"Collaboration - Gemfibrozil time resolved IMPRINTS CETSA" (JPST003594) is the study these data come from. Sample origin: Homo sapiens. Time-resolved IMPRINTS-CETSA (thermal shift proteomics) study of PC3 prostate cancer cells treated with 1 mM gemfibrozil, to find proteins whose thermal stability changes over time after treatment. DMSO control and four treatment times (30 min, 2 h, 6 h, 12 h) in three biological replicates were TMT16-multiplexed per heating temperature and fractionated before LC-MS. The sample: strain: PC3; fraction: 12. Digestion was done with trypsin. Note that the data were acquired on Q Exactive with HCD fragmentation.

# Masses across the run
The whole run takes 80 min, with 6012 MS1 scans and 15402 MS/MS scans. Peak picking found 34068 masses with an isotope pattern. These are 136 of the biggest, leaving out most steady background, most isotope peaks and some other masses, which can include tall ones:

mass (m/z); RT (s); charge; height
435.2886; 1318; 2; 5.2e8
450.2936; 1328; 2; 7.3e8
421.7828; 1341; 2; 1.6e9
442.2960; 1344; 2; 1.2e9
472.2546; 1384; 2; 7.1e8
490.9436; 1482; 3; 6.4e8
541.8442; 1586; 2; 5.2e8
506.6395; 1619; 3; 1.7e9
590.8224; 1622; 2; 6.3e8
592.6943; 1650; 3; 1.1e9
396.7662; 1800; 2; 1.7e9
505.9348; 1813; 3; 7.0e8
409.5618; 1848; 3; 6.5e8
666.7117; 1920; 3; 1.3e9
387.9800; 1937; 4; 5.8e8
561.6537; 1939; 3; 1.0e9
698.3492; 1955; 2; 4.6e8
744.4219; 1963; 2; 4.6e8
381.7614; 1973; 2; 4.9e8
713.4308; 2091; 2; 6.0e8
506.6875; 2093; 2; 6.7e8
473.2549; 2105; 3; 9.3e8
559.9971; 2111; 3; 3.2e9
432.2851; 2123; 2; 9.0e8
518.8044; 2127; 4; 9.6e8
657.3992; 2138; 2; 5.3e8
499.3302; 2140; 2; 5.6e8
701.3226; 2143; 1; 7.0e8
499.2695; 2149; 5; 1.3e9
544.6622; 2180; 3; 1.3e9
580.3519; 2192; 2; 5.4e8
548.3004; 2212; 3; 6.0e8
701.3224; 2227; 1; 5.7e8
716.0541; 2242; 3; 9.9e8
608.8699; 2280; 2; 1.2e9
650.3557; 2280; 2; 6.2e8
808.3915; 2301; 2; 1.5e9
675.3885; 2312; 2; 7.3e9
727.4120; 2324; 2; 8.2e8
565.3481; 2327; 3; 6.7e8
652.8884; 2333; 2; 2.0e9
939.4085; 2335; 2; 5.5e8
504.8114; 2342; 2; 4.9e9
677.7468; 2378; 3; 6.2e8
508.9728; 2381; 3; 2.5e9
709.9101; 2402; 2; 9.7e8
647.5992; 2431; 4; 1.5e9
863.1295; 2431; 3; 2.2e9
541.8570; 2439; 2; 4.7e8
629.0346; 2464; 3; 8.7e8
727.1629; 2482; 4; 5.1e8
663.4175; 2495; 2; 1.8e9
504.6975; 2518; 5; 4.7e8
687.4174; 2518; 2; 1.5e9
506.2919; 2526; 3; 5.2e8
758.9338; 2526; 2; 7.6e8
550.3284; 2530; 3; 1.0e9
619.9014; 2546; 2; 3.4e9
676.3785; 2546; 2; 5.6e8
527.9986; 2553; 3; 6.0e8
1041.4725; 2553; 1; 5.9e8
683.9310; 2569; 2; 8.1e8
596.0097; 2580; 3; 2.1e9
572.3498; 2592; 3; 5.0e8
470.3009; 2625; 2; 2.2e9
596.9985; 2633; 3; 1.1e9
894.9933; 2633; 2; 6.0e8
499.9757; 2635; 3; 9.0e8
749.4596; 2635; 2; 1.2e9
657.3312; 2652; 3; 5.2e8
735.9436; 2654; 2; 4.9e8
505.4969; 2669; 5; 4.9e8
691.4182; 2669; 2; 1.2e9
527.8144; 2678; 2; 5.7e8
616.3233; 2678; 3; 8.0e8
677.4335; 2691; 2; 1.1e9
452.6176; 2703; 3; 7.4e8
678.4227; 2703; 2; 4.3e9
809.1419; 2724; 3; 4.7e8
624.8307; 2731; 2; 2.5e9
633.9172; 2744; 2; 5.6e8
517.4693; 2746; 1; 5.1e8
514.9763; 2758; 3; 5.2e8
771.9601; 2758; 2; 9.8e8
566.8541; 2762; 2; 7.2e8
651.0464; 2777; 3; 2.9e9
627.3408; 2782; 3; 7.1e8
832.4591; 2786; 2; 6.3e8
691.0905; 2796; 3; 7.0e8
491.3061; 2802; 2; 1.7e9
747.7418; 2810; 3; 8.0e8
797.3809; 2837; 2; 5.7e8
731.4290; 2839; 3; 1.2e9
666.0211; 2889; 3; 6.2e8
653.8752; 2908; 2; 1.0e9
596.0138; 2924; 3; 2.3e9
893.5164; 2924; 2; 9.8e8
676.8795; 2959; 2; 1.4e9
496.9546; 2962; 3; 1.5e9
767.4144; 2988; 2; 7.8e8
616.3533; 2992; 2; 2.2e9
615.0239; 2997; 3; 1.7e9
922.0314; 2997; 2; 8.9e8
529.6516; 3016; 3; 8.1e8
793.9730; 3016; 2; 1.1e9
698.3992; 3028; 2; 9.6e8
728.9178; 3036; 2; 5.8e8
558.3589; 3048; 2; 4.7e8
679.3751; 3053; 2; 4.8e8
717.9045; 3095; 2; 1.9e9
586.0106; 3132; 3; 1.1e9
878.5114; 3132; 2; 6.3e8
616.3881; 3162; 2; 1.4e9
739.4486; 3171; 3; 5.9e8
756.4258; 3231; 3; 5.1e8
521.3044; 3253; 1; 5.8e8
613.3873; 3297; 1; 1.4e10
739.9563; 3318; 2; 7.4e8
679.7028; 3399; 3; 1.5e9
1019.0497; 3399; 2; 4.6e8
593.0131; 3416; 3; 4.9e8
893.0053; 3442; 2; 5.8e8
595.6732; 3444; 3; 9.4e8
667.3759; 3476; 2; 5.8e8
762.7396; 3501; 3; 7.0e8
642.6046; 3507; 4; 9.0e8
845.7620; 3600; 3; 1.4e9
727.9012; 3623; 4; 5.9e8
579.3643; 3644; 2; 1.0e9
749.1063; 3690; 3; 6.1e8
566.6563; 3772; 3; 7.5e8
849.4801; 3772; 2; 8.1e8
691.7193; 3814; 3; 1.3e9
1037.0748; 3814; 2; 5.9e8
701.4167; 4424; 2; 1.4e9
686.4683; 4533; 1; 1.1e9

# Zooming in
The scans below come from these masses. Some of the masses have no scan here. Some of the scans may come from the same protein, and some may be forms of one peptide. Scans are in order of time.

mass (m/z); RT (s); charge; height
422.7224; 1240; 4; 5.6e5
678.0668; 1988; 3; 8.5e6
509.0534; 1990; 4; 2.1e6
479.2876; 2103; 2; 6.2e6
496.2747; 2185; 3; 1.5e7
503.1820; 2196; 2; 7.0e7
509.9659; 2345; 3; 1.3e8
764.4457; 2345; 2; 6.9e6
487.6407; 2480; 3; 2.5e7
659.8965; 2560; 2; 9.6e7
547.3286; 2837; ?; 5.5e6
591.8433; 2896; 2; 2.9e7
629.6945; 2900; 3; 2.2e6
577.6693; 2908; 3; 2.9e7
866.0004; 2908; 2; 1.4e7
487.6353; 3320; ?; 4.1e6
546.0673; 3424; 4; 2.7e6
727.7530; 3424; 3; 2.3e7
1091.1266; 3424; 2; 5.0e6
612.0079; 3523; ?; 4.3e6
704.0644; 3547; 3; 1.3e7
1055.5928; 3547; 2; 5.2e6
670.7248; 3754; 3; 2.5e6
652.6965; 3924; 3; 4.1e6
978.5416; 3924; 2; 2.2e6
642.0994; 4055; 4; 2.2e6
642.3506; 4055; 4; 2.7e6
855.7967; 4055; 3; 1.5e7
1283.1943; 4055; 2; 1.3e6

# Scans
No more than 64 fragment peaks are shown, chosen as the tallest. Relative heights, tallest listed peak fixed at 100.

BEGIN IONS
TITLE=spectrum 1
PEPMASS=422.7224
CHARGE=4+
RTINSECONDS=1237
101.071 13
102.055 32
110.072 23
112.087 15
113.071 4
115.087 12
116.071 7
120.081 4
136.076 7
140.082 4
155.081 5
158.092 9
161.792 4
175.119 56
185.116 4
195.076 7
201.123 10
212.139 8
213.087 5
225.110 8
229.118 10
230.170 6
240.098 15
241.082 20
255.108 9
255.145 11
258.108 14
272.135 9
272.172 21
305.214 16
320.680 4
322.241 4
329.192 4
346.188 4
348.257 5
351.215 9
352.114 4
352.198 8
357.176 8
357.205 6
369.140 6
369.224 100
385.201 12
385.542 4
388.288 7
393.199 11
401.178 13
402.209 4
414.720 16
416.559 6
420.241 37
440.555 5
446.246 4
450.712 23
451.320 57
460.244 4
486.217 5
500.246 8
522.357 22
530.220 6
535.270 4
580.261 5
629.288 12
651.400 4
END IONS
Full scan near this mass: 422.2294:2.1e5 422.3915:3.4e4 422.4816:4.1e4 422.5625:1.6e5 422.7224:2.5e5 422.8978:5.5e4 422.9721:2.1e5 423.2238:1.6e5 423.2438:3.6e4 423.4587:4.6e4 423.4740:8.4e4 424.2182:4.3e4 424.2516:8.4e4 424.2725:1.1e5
Peptide: [+304.2071]-DDRVEERDPPR, probability 0.99
From: Eukaryotic translation initiation factor 3 subunit A (EIF3A, Q14152)
Fragment matches:
y1 175.119
y2 272.172
y3 369.224
y3++ 185.116
y5++ 320.680
y6++ 385.201
b1 420.241
b2 535.270
b3++ 346.188
b5++ 460.244
b7+++ 402.209
b8+++ 440.555
y1-NH3 158.092
y2-NH3 255.145
y3-H2O 351.215
y3-NH3 352.198
int. ERD 401.178
int. DRVE 500.246
int. EERD 530.220
imm. E 102.055
imm. R-NH3 112.087
tag ion 305.214

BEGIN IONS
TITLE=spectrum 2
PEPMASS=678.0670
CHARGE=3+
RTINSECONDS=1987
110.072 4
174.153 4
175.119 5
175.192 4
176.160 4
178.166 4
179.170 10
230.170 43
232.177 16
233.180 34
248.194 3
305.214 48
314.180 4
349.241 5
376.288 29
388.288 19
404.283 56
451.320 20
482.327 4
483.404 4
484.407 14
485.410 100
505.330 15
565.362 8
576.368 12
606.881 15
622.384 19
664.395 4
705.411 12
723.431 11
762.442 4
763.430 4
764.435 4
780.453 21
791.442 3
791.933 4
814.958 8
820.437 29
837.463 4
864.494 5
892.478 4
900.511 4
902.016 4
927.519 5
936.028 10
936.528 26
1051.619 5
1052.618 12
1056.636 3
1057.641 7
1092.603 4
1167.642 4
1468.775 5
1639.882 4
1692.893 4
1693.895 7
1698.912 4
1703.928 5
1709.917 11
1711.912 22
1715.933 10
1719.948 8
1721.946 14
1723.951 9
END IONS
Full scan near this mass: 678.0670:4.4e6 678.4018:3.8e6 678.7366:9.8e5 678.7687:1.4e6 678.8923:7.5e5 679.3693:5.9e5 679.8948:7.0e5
Peptide: [+304.2071]-VTAEDK[+304.2071]GTGNK[+304.2071], probability 0.99
From: Endoplasmic reticulum chaperone BiP (HSPA5, P11021)
Fragment matches:
y1 451.320
y2 565.362
y3 622.384
y4 723.431
y5 780.453
y6++ 606.881
y7++ 664.395
y9++ 764.435
y10++ 814.958
b1 404.283
b2 505.330
b3 576.368
b4 705.411
b5 820.437
b10++ 791.442
y5-H2O 762.442
y5-NH3 763.430
a1 376.288
tag ion 305.214

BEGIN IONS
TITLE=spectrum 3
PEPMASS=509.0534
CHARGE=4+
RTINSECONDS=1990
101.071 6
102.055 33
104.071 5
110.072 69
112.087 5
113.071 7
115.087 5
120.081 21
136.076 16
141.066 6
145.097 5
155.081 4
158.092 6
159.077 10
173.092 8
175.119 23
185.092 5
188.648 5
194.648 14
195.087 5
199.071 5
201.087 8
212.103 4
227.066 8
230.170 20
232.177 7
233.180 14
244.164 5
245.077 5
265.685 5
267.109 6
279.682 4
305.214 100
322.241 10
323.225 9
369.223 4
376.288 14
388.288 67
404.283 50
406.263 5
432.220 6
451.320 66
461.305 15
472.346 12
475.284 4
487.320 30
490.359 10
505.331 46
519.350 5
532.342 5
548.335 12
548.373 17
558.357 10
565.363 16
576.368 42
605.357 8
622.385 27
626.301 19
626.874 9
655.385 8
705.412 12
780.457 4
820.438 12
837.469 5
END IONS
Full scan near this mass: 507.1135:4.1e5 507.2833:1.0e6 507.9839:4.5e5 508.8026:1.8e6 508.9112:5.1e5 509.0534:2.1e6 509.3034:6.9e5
Peptide: [+304.2071]-VTAEDK[+304.2071]GTGNK[+304.2071] at M+1, probability 0.99
From: Endoplasmic reticulum chaperone BiP (HSPA5, P11021)
Fragment matches:
y1 451.320
y2 565.363
y3 622.385
y5 780.457
b1 404.283
b2 505.331
b3 576.368
b4 705.412
b5 820.438
b6++ 626.874
b7++ 655.385
y2-NH3 548.335
y3-NH3 605.357
b2-H2O 487.320
b3-H2O 558.357
a1 376.288
a3 548.373
imm. E 102.055
tag ion 305.214

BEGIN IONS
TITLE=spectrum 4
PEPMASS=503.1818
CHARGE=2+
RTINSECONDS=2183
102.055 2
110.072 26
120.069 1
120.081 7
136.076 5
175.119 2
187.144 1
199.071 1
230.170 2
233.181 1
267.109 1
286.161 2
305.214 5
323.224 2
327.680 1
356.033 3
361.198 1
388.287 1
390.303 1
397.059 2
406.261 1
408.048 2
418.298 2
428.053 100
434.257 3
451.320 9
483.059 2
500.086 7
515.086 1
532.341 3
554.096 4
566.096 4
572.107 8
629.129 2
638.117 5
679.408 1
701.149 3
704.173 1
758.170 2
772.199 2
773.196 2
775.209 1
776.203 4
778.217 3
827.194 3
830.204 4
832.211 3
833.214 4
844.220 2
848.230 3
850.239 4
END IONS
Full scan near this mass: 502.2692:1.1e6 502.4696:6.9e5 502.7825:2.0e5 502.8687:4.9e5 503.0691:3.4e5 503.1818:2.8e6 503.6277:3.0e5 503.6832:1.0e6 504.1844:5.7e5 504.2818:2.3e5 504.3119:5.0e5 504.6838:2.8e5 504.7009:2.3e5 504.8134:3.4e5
Peptide: none found

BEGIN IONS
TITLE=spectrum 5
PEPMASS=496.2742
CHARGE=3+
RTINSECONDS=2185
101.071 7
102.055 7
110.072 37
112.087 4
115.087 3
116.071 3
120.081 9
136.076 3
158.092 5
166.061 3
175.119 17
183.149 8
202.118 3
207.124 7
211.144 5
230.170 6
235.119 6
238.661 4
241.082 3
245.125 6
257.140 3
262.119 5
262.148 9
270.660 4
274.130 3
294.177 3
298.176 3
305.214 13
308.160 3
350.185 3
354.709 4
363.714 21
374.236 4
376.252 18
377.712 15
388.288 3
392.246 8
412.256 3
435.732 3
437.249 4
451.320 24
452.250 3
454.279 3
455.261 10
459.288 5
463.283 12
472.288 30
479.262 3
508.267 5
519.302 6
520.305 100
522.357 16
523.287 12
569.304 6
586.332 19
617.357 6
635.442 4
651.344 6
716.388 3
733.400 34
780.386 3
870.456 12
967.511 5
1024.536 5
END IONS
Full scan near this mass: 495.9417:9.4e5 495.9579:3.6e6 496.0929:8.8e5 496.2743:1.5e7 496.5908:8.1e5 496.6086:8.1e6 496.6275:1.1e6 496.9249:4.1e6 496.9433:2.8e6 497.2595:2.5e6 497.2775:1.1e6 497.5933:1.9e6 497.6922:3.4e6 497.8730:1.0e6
Peptide: [+304.2071]-SAGPHFNPLSR, probability 0.99
From: Superoxide dismutase [Cu-Zn] (SOD1, P00441)
Fragment matches:
y1 175.119
y2 262.148
y4 472.288
y5 586.332
y6 733.400
y7 870.456
y7++ 435.732
y8 967.511
y9 1024.536
b1 392.246
b2 463.283
b3 520.305
b4 617.357
b5++ 377.712
b7++ 508.267
y1-NH3 158.092
y2-NH3 245.125
y4-H2O 454.279
y4-NH3 455.261
y5-NH3 569.304
int. PL-CO 183.149
int. PH-CO 207.124
int. PL 211.144
int. PH 235.119
int. FN 262.119
int. PLS 298.176
imm. H 110.072
imm. R-NH3 112.087
imm. F 120.081
tag ion 305.214

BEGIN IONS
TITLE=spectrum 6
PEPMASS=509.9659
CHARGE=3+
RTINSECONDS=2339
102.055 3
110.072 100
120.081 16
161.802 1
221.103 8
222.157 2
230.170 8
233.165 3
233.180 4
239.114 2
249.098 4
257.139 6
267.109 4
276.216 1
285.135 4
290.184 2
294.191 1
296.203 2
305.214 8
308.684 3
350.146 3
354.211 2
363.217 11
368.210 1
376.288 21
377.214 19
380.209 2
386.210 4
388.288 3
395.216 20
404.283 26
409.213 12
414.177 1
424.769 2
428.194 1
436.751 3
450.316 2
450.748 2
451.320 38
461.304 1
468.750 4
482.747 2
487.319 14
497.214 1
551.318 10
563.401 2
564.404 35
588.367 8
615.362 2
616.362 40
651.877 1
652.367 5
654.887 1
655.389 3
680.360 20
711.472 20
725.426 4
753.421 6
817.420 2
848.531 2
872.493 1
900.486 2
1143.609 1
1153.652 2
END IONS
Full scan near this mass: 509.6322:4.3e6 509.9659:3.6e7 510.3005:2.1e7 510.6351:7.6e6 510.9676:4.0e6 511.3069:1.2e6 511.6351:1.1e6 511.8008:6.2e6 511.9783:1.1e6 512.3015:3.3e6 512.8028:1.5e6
Peptide: [+304.2071]-VM[+15.9949]EHFIK[+304.2071], probability 0.99
From: Endoplasmic reticulum chaperone BiP (HSPA5, P11021)
Fragment matches:
y1 451.320
y2 564.404
y3 711.472
y4 848.531
y4++ 424.769
b1 404.283
b2 551.318
b3 680.360
b4 817.420
b4++ 409.213
b5++ 482.747
b2-CH4SO 487.319
b3-CH4SO 616.362
b4-CH4SO 753.421
b5-CH4SO 900.486
a1 376.288
a3 652.367
int. EH-CO 239.114
int. EH-H2O 249.098
int. HF-CO 257.139
int. EH 267.109
int. HF 285.135
int. EHF 414.177
imm. E 102.055
imm. H 110.072
imm. F 120.081
tag ion 305.214

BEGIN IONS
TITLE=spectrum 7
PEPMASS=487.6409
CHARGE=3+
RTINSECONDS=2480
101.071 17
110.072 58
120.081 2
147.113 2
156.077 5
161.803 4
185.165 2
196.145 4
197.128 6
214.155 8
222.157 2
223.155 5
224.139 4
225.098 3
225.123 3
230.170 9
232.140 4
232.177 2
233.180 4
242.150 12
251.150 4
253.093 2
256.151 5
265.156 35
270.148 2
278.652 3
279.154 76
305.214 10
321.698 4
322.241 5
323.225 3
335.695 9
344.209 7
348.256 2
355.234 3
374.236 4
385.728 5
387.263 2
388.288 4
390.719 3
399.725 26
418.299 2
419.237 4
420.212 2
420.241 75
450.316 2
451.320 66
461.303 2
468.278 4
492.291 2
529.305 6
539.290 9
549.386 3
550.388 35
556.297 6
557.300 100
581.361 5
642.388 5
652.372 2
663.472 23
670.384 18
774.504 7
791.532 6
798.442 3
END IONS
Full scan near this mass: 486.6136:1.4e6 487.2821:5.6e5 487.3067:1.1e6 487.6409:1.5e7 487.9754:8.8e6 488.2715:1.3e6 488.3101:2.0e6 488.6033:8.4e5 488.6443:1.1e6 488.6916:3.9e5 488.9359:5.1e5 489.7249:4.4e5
Peptide: [+304.2071]-N[+0.9840]HIQLVK[+304.2071], probability 0.99
From: Diablo IAP-binding mitochondrial protein (DIABLO, Q9NR28)
Fragment matches:
y1 451.320
y2 550.388
y3 663.472
y4 791.532
b1 420.241
b2 557.300
b2++ 279.154
b3 670.384
b3++ 335.695
b4 798.442
b4++ 399.725
y4-NH3 774.504
b2-H2O 539.290
b2-H2O++ 270.148
b3-H2O 652.372
b4-H2O++ 390.719
a2 529.305
a3 642.388
int. IQ-CO 214.155
int. HI-CO 223.155
int. IQ 242.150
int. HI 251.150
int. IQL 355.234
int. HIQL 492.291
imm. Q 101.071
imm. H 110.072
tag ion 305.214

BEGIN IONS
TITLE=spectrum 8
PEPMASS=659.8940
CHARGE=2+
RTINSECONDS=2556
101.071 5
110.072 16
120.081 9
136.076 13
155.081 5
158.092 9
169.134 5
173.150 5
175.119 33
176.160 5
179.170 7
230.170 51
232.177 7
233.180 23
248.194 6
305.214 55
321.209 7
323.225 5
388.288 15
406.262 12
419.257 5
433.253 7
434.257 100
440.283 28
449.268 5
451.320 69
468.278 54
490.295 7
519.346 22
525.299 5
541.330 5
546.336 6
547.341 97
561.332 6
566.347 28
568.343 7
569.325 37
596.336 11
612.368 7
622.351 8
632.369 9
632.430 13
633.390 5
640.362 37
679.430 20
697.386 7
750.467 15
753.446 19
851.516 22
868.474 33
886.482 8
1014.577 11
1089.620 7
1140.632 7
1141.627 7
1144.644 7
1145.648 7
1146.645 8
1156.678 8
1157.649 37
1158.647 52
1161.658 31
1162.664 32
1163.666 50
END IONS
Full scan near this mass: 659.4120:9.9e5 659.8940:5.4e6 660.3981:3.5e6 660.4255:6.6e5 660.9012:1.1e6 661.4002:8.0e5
Peptide: [+304.2071]-NAAALSQALR, probability 0.75
From: Selenoprotein H (SELENOH, Q8IZQ5), if the peptide is right
Fragment matches:
y1 175.119
b1 419.257
b2 490.295
b3 561.332
b4 632.369
y1-NH3 158.092
imm. Q 101.071
tag ion 305.214

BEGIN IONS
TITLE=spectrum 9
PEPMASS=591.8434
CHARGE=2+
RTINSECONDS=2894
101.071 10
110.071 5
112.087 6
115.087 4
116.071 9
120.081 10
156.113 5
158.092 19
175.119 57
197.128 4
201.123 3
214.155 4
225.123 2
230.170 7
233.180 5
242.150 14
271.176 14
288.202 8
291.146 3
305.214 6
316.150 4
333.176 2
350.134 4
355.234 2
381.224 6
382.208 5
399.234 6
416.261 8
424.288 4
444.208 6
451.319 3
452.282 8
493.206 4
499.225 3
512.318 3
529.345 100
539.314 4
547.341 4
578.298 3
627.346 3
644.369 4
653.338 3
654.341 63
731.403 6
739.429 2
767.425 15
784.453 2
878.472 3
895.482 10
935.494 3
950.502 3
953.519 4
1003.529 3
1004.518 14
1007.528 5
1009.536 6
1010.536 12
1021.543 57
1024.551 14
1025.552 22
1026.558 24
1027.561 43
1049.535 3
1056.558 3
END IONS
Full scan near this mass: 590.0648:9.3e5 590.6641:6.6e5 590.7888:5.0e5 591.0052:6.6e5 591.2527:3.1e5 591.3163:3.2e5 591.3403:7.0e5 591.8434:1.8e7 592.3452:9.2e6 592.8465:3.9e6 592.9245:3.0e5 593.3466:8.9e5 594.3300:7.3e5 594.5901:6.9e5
Peptide: [+304.2071]-FSDIQIR, probability 0.99
From: C-1-tetrahydrofolate synthase, cytoplasmic (MTHFD1, P11586)
Fragment matches:
y1 175.119
y2 288.202
y3 416.261
y4 529.345
y5 644.369
y6 731.403
b1 452.282
b2 539.314
b3 654.341
b4 767.425
b5 895.482
y1-NH3 158.092
y2-NH3 271.176
y3-NH3 399.234
y4-NH3 512.318
y5-NH3 627.346
a1 424.288
a4 739.429
int. IQ-CO 214.155
int. IQ 242.150
int. SDI 316.150
int. IQI 355.234
int. SDIQ 444.208
imm. Q 101.071
imm. R-NH3 112.087
imm. F 120.081
tag ion 305.214

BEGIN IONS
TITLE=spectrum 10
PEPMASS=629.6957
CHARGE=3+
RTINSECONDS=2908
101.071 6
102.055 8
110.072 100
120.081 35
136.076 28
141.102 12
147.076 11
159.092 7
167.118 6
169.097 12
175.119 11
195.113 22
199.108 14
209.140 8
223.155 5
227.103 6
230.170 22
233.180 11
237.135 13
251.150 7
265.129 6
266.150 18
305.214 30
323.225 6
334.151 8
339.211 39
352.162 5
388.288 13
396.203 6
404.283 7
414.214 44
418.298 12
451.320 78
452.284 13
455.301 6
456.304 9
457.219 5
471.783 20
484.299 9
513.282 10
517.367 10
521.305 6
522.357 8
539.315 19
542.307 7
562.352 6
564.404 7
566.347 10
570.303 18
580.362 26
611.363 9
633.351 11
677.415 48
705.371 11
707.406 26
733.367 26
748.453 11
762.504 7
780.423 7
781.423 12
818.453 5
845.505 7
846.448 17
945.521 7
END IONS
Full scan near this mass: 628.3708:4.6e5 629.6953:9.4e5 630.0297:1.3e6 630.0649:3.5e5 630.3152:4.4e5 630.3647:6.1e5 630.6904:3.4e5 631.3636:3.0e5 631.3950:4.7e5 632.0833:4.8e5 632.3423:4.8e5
Peptide: YLHVGYIVPPAPEK[+304.2071], probability 0.99
From: Sorting nexin-2 (SNX2, O60749)
Fragment matches:
y1 451.320
y2 580.362
y3 677.415
y3++ 339.211
y4 748.453
y5 845.505
y6++ 471.783
b3 414.214
b4 513.282
b5 570.303
b6 733.367
b7 846.448
b8 945.521
y2-H2O 562.352
b3-H2O 396.203
a5 542.307
a6 705.371
a7 818.453
int. PA-CO 141.102
int. PP-CO 167.118
int. PA 169.097
int. PP 195.113
int. PE-CO 199.108
int. HV-CO 209.140
int. LH-CO 223.155
int. PE 227.103
int. HV 237.135
int. LH 251.150
int. PPA 266.150
int. HVGY 457.219
imm. E 102.055
imm. H 110.072
imm. Y 136.076
tag ion 305.214

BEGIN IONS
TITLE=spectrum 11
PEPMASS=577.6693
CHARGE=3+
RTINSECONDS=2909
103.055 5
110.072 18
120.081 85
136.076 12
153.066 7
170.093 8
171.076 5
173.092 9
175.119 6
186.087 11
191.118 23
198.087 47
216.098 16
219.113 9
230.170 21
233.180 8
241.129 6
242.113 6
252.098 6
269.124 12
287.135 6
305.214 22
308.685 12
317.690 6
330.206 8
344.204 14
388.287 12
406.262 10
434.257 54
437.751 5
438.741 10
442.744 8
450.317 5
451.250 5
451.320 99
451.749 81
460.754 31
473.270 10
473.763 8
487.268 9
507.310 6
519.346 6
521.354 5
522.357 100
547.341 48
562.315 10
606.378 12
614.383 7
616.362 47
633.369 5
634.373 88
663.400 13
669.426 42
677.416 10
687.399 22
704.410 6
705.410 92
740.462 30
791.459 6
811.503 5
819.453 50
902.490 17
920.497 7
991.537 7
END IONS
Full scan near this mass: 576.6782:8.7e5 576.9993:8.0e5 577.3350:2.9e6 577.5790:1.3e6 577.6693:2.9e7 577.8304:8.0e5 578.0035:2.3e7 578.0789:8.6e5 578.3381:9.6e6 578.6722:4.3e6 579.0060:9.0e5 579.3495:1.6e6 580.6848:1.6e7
Peptide: [+304.2071]-ELSANTAAFAK[+304.2071], probability 0.99
From: Sorting nexin-2 (SNX2, O60749)
Fragment matches:
y1 451.320
y2 522.357
y3 669.426
y4 740.462
y5 811.503
b1 434.257
b2 547.341
b3 634.373
b4 705.410
b5 819.453
b6 920.497
b7 991.537
b3-H2O 616.362
b4-H2O 687.399
b6-H2O 902.490
a1 406.262
a2 519.346
a3 606.378
a4 677.416
a5 791.459
int. TA 173.092
int. AN 186.087
int. AF-CO 191.118
int. NT-H2O 198.087
int. NT 216.098
int. AF 219.113
int. ANT-H2O 269.124
int. ANT 287.135
imm. F 120.081
tag ion 305.214

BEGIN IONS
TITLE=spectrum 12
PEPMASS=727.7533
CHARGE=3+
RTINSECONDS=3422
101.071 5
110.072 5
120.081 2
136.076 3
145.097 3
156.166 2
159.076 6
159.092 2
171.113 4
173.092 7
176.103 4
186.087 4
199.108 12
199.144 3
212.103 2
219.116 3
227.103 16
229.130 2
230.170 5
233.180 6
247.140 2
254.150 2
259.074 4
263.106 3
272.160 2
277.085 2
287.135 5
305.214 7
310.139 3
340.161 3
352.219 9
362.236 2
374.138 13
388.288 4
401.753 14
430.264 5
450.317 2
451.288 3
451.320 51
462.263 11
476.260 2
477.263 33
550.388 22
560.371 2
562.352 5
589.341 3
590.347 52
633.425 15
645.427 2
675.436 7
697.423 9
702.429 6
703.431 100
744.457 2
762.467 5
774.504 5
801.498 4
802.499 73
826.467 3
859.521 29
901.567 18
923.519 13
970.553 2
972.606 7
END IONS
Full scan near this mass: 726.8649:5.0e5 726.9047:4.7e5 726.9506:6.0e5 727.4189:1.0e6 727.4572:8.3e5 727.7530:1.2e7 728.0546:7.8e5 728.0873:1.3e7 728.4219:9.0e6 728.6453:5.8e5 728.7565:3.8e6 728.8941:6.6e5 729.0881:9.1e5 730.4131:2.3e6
Peptide: [+304.2071]-GDILVVATGQPEM[+15.9949]VK[+304.2071], probability 0.99
From: C-1-tetrahydrofolate synthase, cytoplasmic (MTHFD1, P11586)
Fragment matches:
y1 451.320
y2 550.388
y3 697.423
y4 826.467
y5 923.519
y5++ 462.263
b1 362.236
b2 477.263
b3 590.347
b4 703.431
b5 802.499
b6 901.567
b7 972.606
y3-CH4SO 633.425
y4-CH4SO 762.467
y5-CH4SO 859.521
y5-CH4SO++ 430.264
a3 562.352
a4 675.436
a5 774.504
int. AT-CO 145.097
int. TG 159.076
int. VA 171.113
int. AT 173.092
int. GQ 186.087
int. PE-CO 199.108
int. VV 199.144
int. PE 227.103
int. VAT-H2O 254.150
int. EM[+15.9949]-H2O 259.074
int. VAT 272.160
int. EM[+15.9949] 277.085
int. TGQ 287.135
int. PEM[+15.9949] 374.138
imm. Q 101.071
tag ion 305.214

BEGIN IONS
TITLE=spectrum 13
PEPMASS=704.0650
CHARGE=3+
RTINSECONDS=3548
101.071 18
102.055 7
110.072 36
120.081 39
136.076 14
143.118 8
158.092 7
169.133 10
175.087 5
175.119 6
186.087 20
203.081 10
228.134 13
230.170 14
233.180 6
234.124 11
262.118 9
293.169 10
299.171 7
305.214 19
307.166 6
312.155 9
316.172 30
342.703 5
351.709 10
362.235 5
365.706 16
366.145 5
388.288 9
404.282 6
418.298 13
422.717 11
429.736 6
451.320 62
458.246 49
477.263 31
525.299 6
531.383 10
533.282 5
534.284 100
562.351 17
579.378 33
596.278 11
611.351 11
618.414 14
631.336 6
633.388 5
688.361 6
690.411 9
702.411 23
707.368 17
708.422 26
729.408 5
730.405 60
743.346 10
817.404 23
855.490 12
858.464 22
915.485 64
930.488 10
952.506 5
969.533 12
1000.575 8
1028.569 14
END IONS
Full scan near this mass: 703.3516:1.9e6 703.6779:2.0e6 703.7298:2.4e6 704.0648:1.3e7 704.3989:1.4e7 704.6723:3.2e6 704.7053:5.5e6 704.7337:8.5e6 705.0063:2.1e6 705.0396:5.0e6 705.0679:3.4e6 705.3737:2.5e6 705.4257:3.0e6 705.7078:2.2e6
Peptide: [+304.2071]-GDGPVQGIINFEQK[+304.2071], probability 0.99
From: Superoxide dismutase [Cu-Zn] (SOD1, P00441)
Fragment matches:
y1 451.320
y2 579.378
y3 708.422
y4 855.490
y5 969.533
b1 362.235
b2 477.263
b3 534.284
b4 631.336
b5 730.405
b6 858.464
b7 915.485
b8 1028.569
y2-NH3 562.351
y3-H2O 690.411
y5-NH3 952.506
a5 702.411
a8 1000.575
int. QG-CO 158.092
int. QG 186.087
int. VQ 228.134
int. NF-CO 234.124
int. NF 262.118
int. QGI 299.171
imm. Q 101.071
imm. E 102.055
imm. F 120.081
tag ion 305.214

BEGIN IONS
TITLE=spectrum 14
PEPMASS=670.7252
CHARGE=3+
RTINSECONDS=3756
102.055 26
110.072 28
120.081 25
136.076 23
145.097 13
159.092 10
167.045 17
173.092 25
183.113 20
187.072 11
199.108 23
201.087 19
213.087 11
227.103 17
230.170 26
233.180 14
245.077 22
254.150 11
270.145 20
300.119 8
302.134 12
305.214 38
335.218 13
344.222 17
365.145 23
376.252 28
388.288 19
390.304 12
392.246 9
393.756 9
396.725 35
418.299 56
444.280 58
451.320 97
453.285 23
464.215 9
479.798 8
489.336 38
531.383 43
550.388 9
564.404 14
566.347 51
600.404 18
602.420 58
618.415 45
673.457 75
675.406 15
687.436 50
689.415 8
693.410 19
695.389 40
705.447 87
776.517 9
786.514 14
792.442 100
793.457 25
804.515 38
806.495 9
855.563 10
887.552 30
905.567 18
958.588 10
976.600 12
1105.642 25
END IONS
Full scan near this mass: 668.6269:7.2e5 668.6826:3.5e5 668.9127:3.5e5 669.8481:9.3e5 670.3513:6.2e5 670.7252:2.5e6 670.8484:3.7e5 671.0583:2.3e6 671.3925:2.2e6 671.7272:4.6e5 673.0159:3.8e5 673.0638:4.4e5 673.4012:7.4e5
Peptide: [+304.2071]-LLSSVTAELPEDK[+304.2071], probability 0.99
From: Queuine tRNA-ribosyltransferase accessory subunit 2 (QTRT2, Q9H974)
Fragment matches:
y1 451.320
y2 566.347
y3 695.389
y4 792.442
y4++ 396.725
b1 418.299
b2 531.383
b3 618.415
b4 705.447
b5 804.515
b6 905.567
b7 976.600
b8 1105.642
b3-H2O 600.404
b4-H2O 687.436
b6-H2O 887.552
b7-H2O 958.588
a1 390.304
a5 776.517
int. TA-CO 145.097
int. TA 173.092
int. PE-CO 199.108
int. AE 201.087
int. PE 227.103
int. ED 245.077
int. TAE 302.134
imm. E 102.055
tag ion 305.214

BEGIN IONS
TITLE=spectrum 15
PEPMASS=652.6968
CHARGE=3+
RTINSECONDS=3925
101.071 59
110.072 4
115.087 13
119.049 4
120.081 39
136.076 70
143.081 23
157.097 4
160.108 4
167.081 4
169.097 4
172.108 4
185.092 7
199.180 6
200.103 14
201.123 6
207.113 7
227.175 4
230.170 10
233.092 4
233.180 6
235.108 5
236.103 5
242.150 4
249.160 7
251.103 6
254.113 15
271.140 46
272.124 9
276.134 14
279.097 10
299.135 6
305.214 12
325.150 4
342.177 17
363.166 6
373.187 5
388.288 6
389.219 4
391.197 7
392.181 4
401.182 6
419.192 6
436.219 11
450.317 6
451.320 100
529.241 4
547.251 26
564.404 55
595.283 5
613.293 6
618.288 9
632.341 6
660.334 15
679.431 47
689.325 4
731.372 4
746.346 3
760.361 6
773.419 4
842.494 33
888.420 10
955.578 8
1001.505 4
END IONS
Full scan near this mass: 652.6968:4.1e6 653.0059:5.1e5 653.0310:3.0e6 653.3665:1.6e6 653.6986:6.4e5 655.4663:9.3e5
Peptide: AAQAPSSFQLLYDLK[+304.2071], probability 0.99
From: C-1-tetrahydrofolate synthase, cytoplasmic (MTHFD1, P11586)
Fragment matches:
y1 451.320
y2 564.404
y3 679.431
y4 842.494
y5 955.578
b2 143.081
b3 271.140
b4 342.177
b7 613.293
b8 760.361
b9 888.420
b10 1001.505
b3-NH3 254.113
b4-NH3 325.150
b7-H2O 595.283
a2 115.087
int. PS-CO 157.097
int. PS-H2O 167.081
int. AP 169.097
int. AQ-CO 172.108
int. PS 185.092
int. LL-CO 199.180
int. AQ 200.103
int. SF-CO 207.113
int. LL 227.175
int. SF 235.108
int. QL 242.150
int. YD-CO 251.103
int. PSS 272.124
int. FQ 276.134
int. YD 279.097
int. SFQ 363.166
int. FQL 389.219
int. LYD 392.181
int. PSSF 419.192
int. PSSFQ 547.251
int. PSSFQL 660.334
imm. Q 101.071
imm. F 120.081
imm. Y 136.076
tag ion 305.214

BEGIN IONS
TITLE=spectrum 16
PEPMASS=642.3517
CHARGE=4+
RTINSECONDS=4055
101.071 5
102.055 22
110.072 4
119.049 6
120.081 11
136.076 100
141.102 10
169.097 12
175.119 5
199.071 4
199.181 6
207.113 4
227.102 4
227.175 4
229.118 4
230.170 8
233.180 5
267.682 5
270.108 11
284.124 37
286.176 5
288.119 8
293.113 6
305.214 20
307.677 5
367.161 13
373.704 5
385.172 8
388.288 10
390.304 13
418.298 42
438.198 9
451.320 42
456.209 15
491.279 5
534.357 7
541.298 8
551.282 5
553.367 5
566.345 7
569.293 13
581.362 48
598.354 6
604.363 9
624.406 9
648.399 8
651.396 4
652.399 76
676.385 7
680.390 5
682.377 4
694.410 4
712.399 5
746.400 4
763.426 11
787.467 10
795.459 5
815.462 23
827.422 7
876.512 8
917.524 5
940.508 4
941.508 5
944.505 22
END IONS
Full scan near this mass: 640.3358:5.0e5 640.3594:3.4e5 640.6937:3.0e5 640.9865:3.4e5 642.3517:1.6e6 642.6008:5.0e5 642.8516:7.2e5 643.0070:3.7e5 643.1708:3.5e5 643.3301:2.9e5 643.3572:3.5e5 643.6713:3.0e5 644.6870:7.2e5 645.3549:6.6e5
Peptide: [+304.2071]-LYAYEPADTALLLDNM[+15.9949]K[+304.2071] at M+1, probability 0.99
From: Anterior gradient protein 2 homolog (AGR2, O95994)
Fragment matches:
y1 451.320
y2 598.354
y3 712.399
y4 827.422
y5 940.508
b1 418.298
b2 581.362
b3 652.399
b4 815.462
b5 944.505
y2-CH4SO 534.357
y3-CH4SO 648.399
y4-CH4SO 763.426
y5-CH4SO 876.512
a1 390.304
a2 553.367
a3 624.406
a4 787.467
int. PA-CO 141.102
int. PA 169.097
int. LL-CO 199.181
int. EP 227.102
int. LL 227.175
int. LD 229.118
int. ADT-H2O 270.108
int. PAD 284.124
int. TAL 286.176
int. ADT 288.119
int. YE 293.113
int. PADT 385.172
int. PADTA 456.209
int. PADTAL 569.293
imm. E 102.055
imm. Y 136.076
tag ion 305.214
y5 M+1 941.508

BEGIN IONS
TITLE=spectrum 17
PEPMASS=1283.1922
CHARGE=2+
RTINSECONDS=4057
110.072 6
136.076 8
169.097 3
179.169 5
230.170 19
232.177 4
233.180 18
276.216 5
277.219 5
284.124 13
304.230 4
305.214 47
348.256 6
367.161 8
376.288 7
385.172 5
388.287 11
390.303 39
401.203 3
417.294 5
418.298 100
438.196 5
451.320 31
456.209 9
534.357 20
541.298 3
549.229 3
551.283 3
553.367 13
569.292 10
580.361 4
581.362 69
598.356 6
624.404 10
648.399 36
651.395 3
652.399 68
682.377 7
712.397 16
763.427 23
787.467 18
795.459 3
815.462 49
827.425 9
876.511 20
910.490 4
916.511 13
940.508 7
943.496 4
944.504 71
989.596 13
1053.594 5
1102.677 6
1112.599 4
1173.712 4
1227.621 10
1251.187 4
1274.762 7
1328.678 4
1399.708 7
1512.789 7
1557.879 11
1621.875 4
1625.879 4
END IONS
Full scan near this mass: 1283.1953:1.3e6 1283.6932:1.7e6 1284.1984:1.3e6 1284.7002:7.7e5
Peptide: [+304.2071]-LYAYEPADTALLLDNM[+15.9949]K[+304.2071], probability 0.99
From: Anterior gradient protein 2 homolog (AGR2, O95994)
Fragment matches:
y1 451.320
y2 598.356
y3 712.397
y4 827.425
y5 940.508
y6 1053.594
y12 1621.875
b1 418.298
b2 581.362
b3 652.399
b4 815.462
b5 944.504
b7 1112.599
b8 1227.621
b9 1328.678
b10 1399.708
b11 1512.789
b12 1625.879
y2-CH4SO 534.357
y3-CH4SO 648.399
y4-CH4SO 763.427
y5-CH4SO 876.511
y6-CH4SO 989.596
y7-CH4SO 1102.677
y8-CH4SO 1173.712
y9-CH4SO 1274.762
y12-CH4SO 1557.879
a1 390.303
a2 553.367
a3 624.404
a4 787.467
a5 916.511
precursor-CH4SO++ 1251.187
int. PA 169.097
int. PAD 284.124
int. PADT 385.172
int. DTAL 401.203
int. PADTA 456.209
int. PADTAL 569.292
imm. Y 136.076
tag ion 305.214

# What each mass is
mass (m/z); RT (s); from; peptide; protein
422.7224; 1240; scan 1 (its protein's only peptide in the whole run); [+304.2071]-DDRVEERDPPR; EIF3A (rests on one peptide)
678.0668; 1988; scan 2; [+304.2071]-VTAEDK[+304.2071]GTGNK[+304.2071]; HSPA5
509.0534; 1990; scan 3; [+304.2071]-VTAEDK[+304.2071]GTGNK[+304.2071] at M+1; HSPA5
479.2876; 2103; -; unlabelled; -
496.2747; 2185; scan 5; [+304.2071]-SAGPHFNPLSR; SOD1
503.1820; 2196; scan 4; unlabelled; -
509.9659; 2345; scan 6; [+304.2071]-VM[+15.9949]EHFIK[+304.2071]; HSPA5
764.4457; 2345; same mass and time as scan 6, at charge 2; [+304.2071]-VM[+15.9949]EHFIK[+304.2071]; HSPA5
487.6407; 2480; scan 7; [+304.2071]-N[+0.9840]HIQLVK[+304.2071]; DIABLO
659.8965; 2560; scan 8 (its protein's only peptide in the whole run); [+304.2071]-NAAALSQALR (uncertain); SELENOH, if the peptide is right (rests on one peptide)
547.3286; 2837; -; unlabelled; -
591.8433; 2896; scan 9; [+304.2071]-FSDIQIR; MTHFD1
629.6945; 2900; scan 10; YLHVGYIVPPAPEK[+304.2071]; SNX2
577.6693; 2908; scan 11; [+304.2071]-ELSANTAAFAK[+304.2071]; SNX2
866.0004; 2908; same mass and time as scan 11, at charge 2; [+304.2071]-ELSANTAAFAK[+304.2071]; SNX2
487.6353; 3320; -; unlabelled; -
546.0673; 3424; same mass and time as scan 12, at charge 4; [+304.2071]-GDILVVATGQPEM[+15.9949]VK[+304.2071]; MTHFD1
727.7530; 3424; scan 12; [+304.2071]-GDILVVATGQPEM[+15.9949]VK[+304.2071]; MTHFD1
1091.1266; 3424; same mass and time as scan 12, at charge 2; [+304.2071]-GDILVVATGQPEM[+15.9949]VK[+304.2071]; MTHFD1
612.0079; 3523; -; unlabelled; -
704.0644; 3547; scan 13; [+304.2071]-GDGPVQGIINFEQK[+304.2071]; SOD1
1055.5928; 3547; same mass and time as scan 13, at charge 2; [+304.2071]-GDGPVQGIINFEQK[+304.2071]; SOD1
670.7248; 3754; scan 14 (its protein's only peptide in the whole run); [+304.2071]-LLSSVTAELPEDK[+304.2071]; QTRT2 (rests on one peptide)
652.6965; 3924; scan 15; AAQAPSSFQLLYDLK[+304.2071]; MTHFD1
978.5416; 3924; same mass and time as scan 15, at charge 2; AAQAPSSFQLLYDLK[+304.2071]; MTHFD1
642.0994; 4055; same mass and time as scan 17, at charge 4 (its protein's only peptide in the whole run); [+304.2071]-LYAYEPADTALLLDNM[+15.9949]K[+304.2071]; AGR2 (rests on one peptide)
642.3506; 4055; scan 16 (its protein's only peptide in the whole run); [+304.2071]-LYAYEPADTALLLDNM[+15.9949]K[+304.2071] at M+1; AGR2 (rests on one peptide)
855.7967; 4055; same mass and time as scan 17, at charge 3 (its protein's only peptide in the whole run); [+304.2071]-LYAYEPADTALLLDNM[+15.9949]K[+304.2071]; AGR2 (rests on one peptide)
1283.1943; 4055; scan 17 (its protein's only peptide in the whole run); [+304.2071]-LYAYEPADTALLLDNM[+15.9949]K[+304.2071]; AGR2 (rests on one peptide)

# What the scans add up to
- Scans 2, 3 and 6: 2 peptides of Endoplasmic reticulum chaperone BiP (HSPA5, P11021). These scans cover residues 262-268 and 511-521 of its 654 residues.
- Scans 5 and 13: 2 peptides of Superoxide dismutase [Cu-Zn] (SOD1, P00441). These scans cover residues 11-24 and 60-70 of its 154 residues.
- Scans 9, 12 and 15: 3 peptides of C-1-tetrahydrofolate synthase, cytoplasmic (MTHFD1, P11586). These scans cover residues 209-223, 489-495 and 805-819 of its 935 residues.
- Scans 10 and 11: 2 peptides of Sorting nexin-2 (SNX2, O60749). These scans cover residues 198-211 and 336-346 of its 519 residues.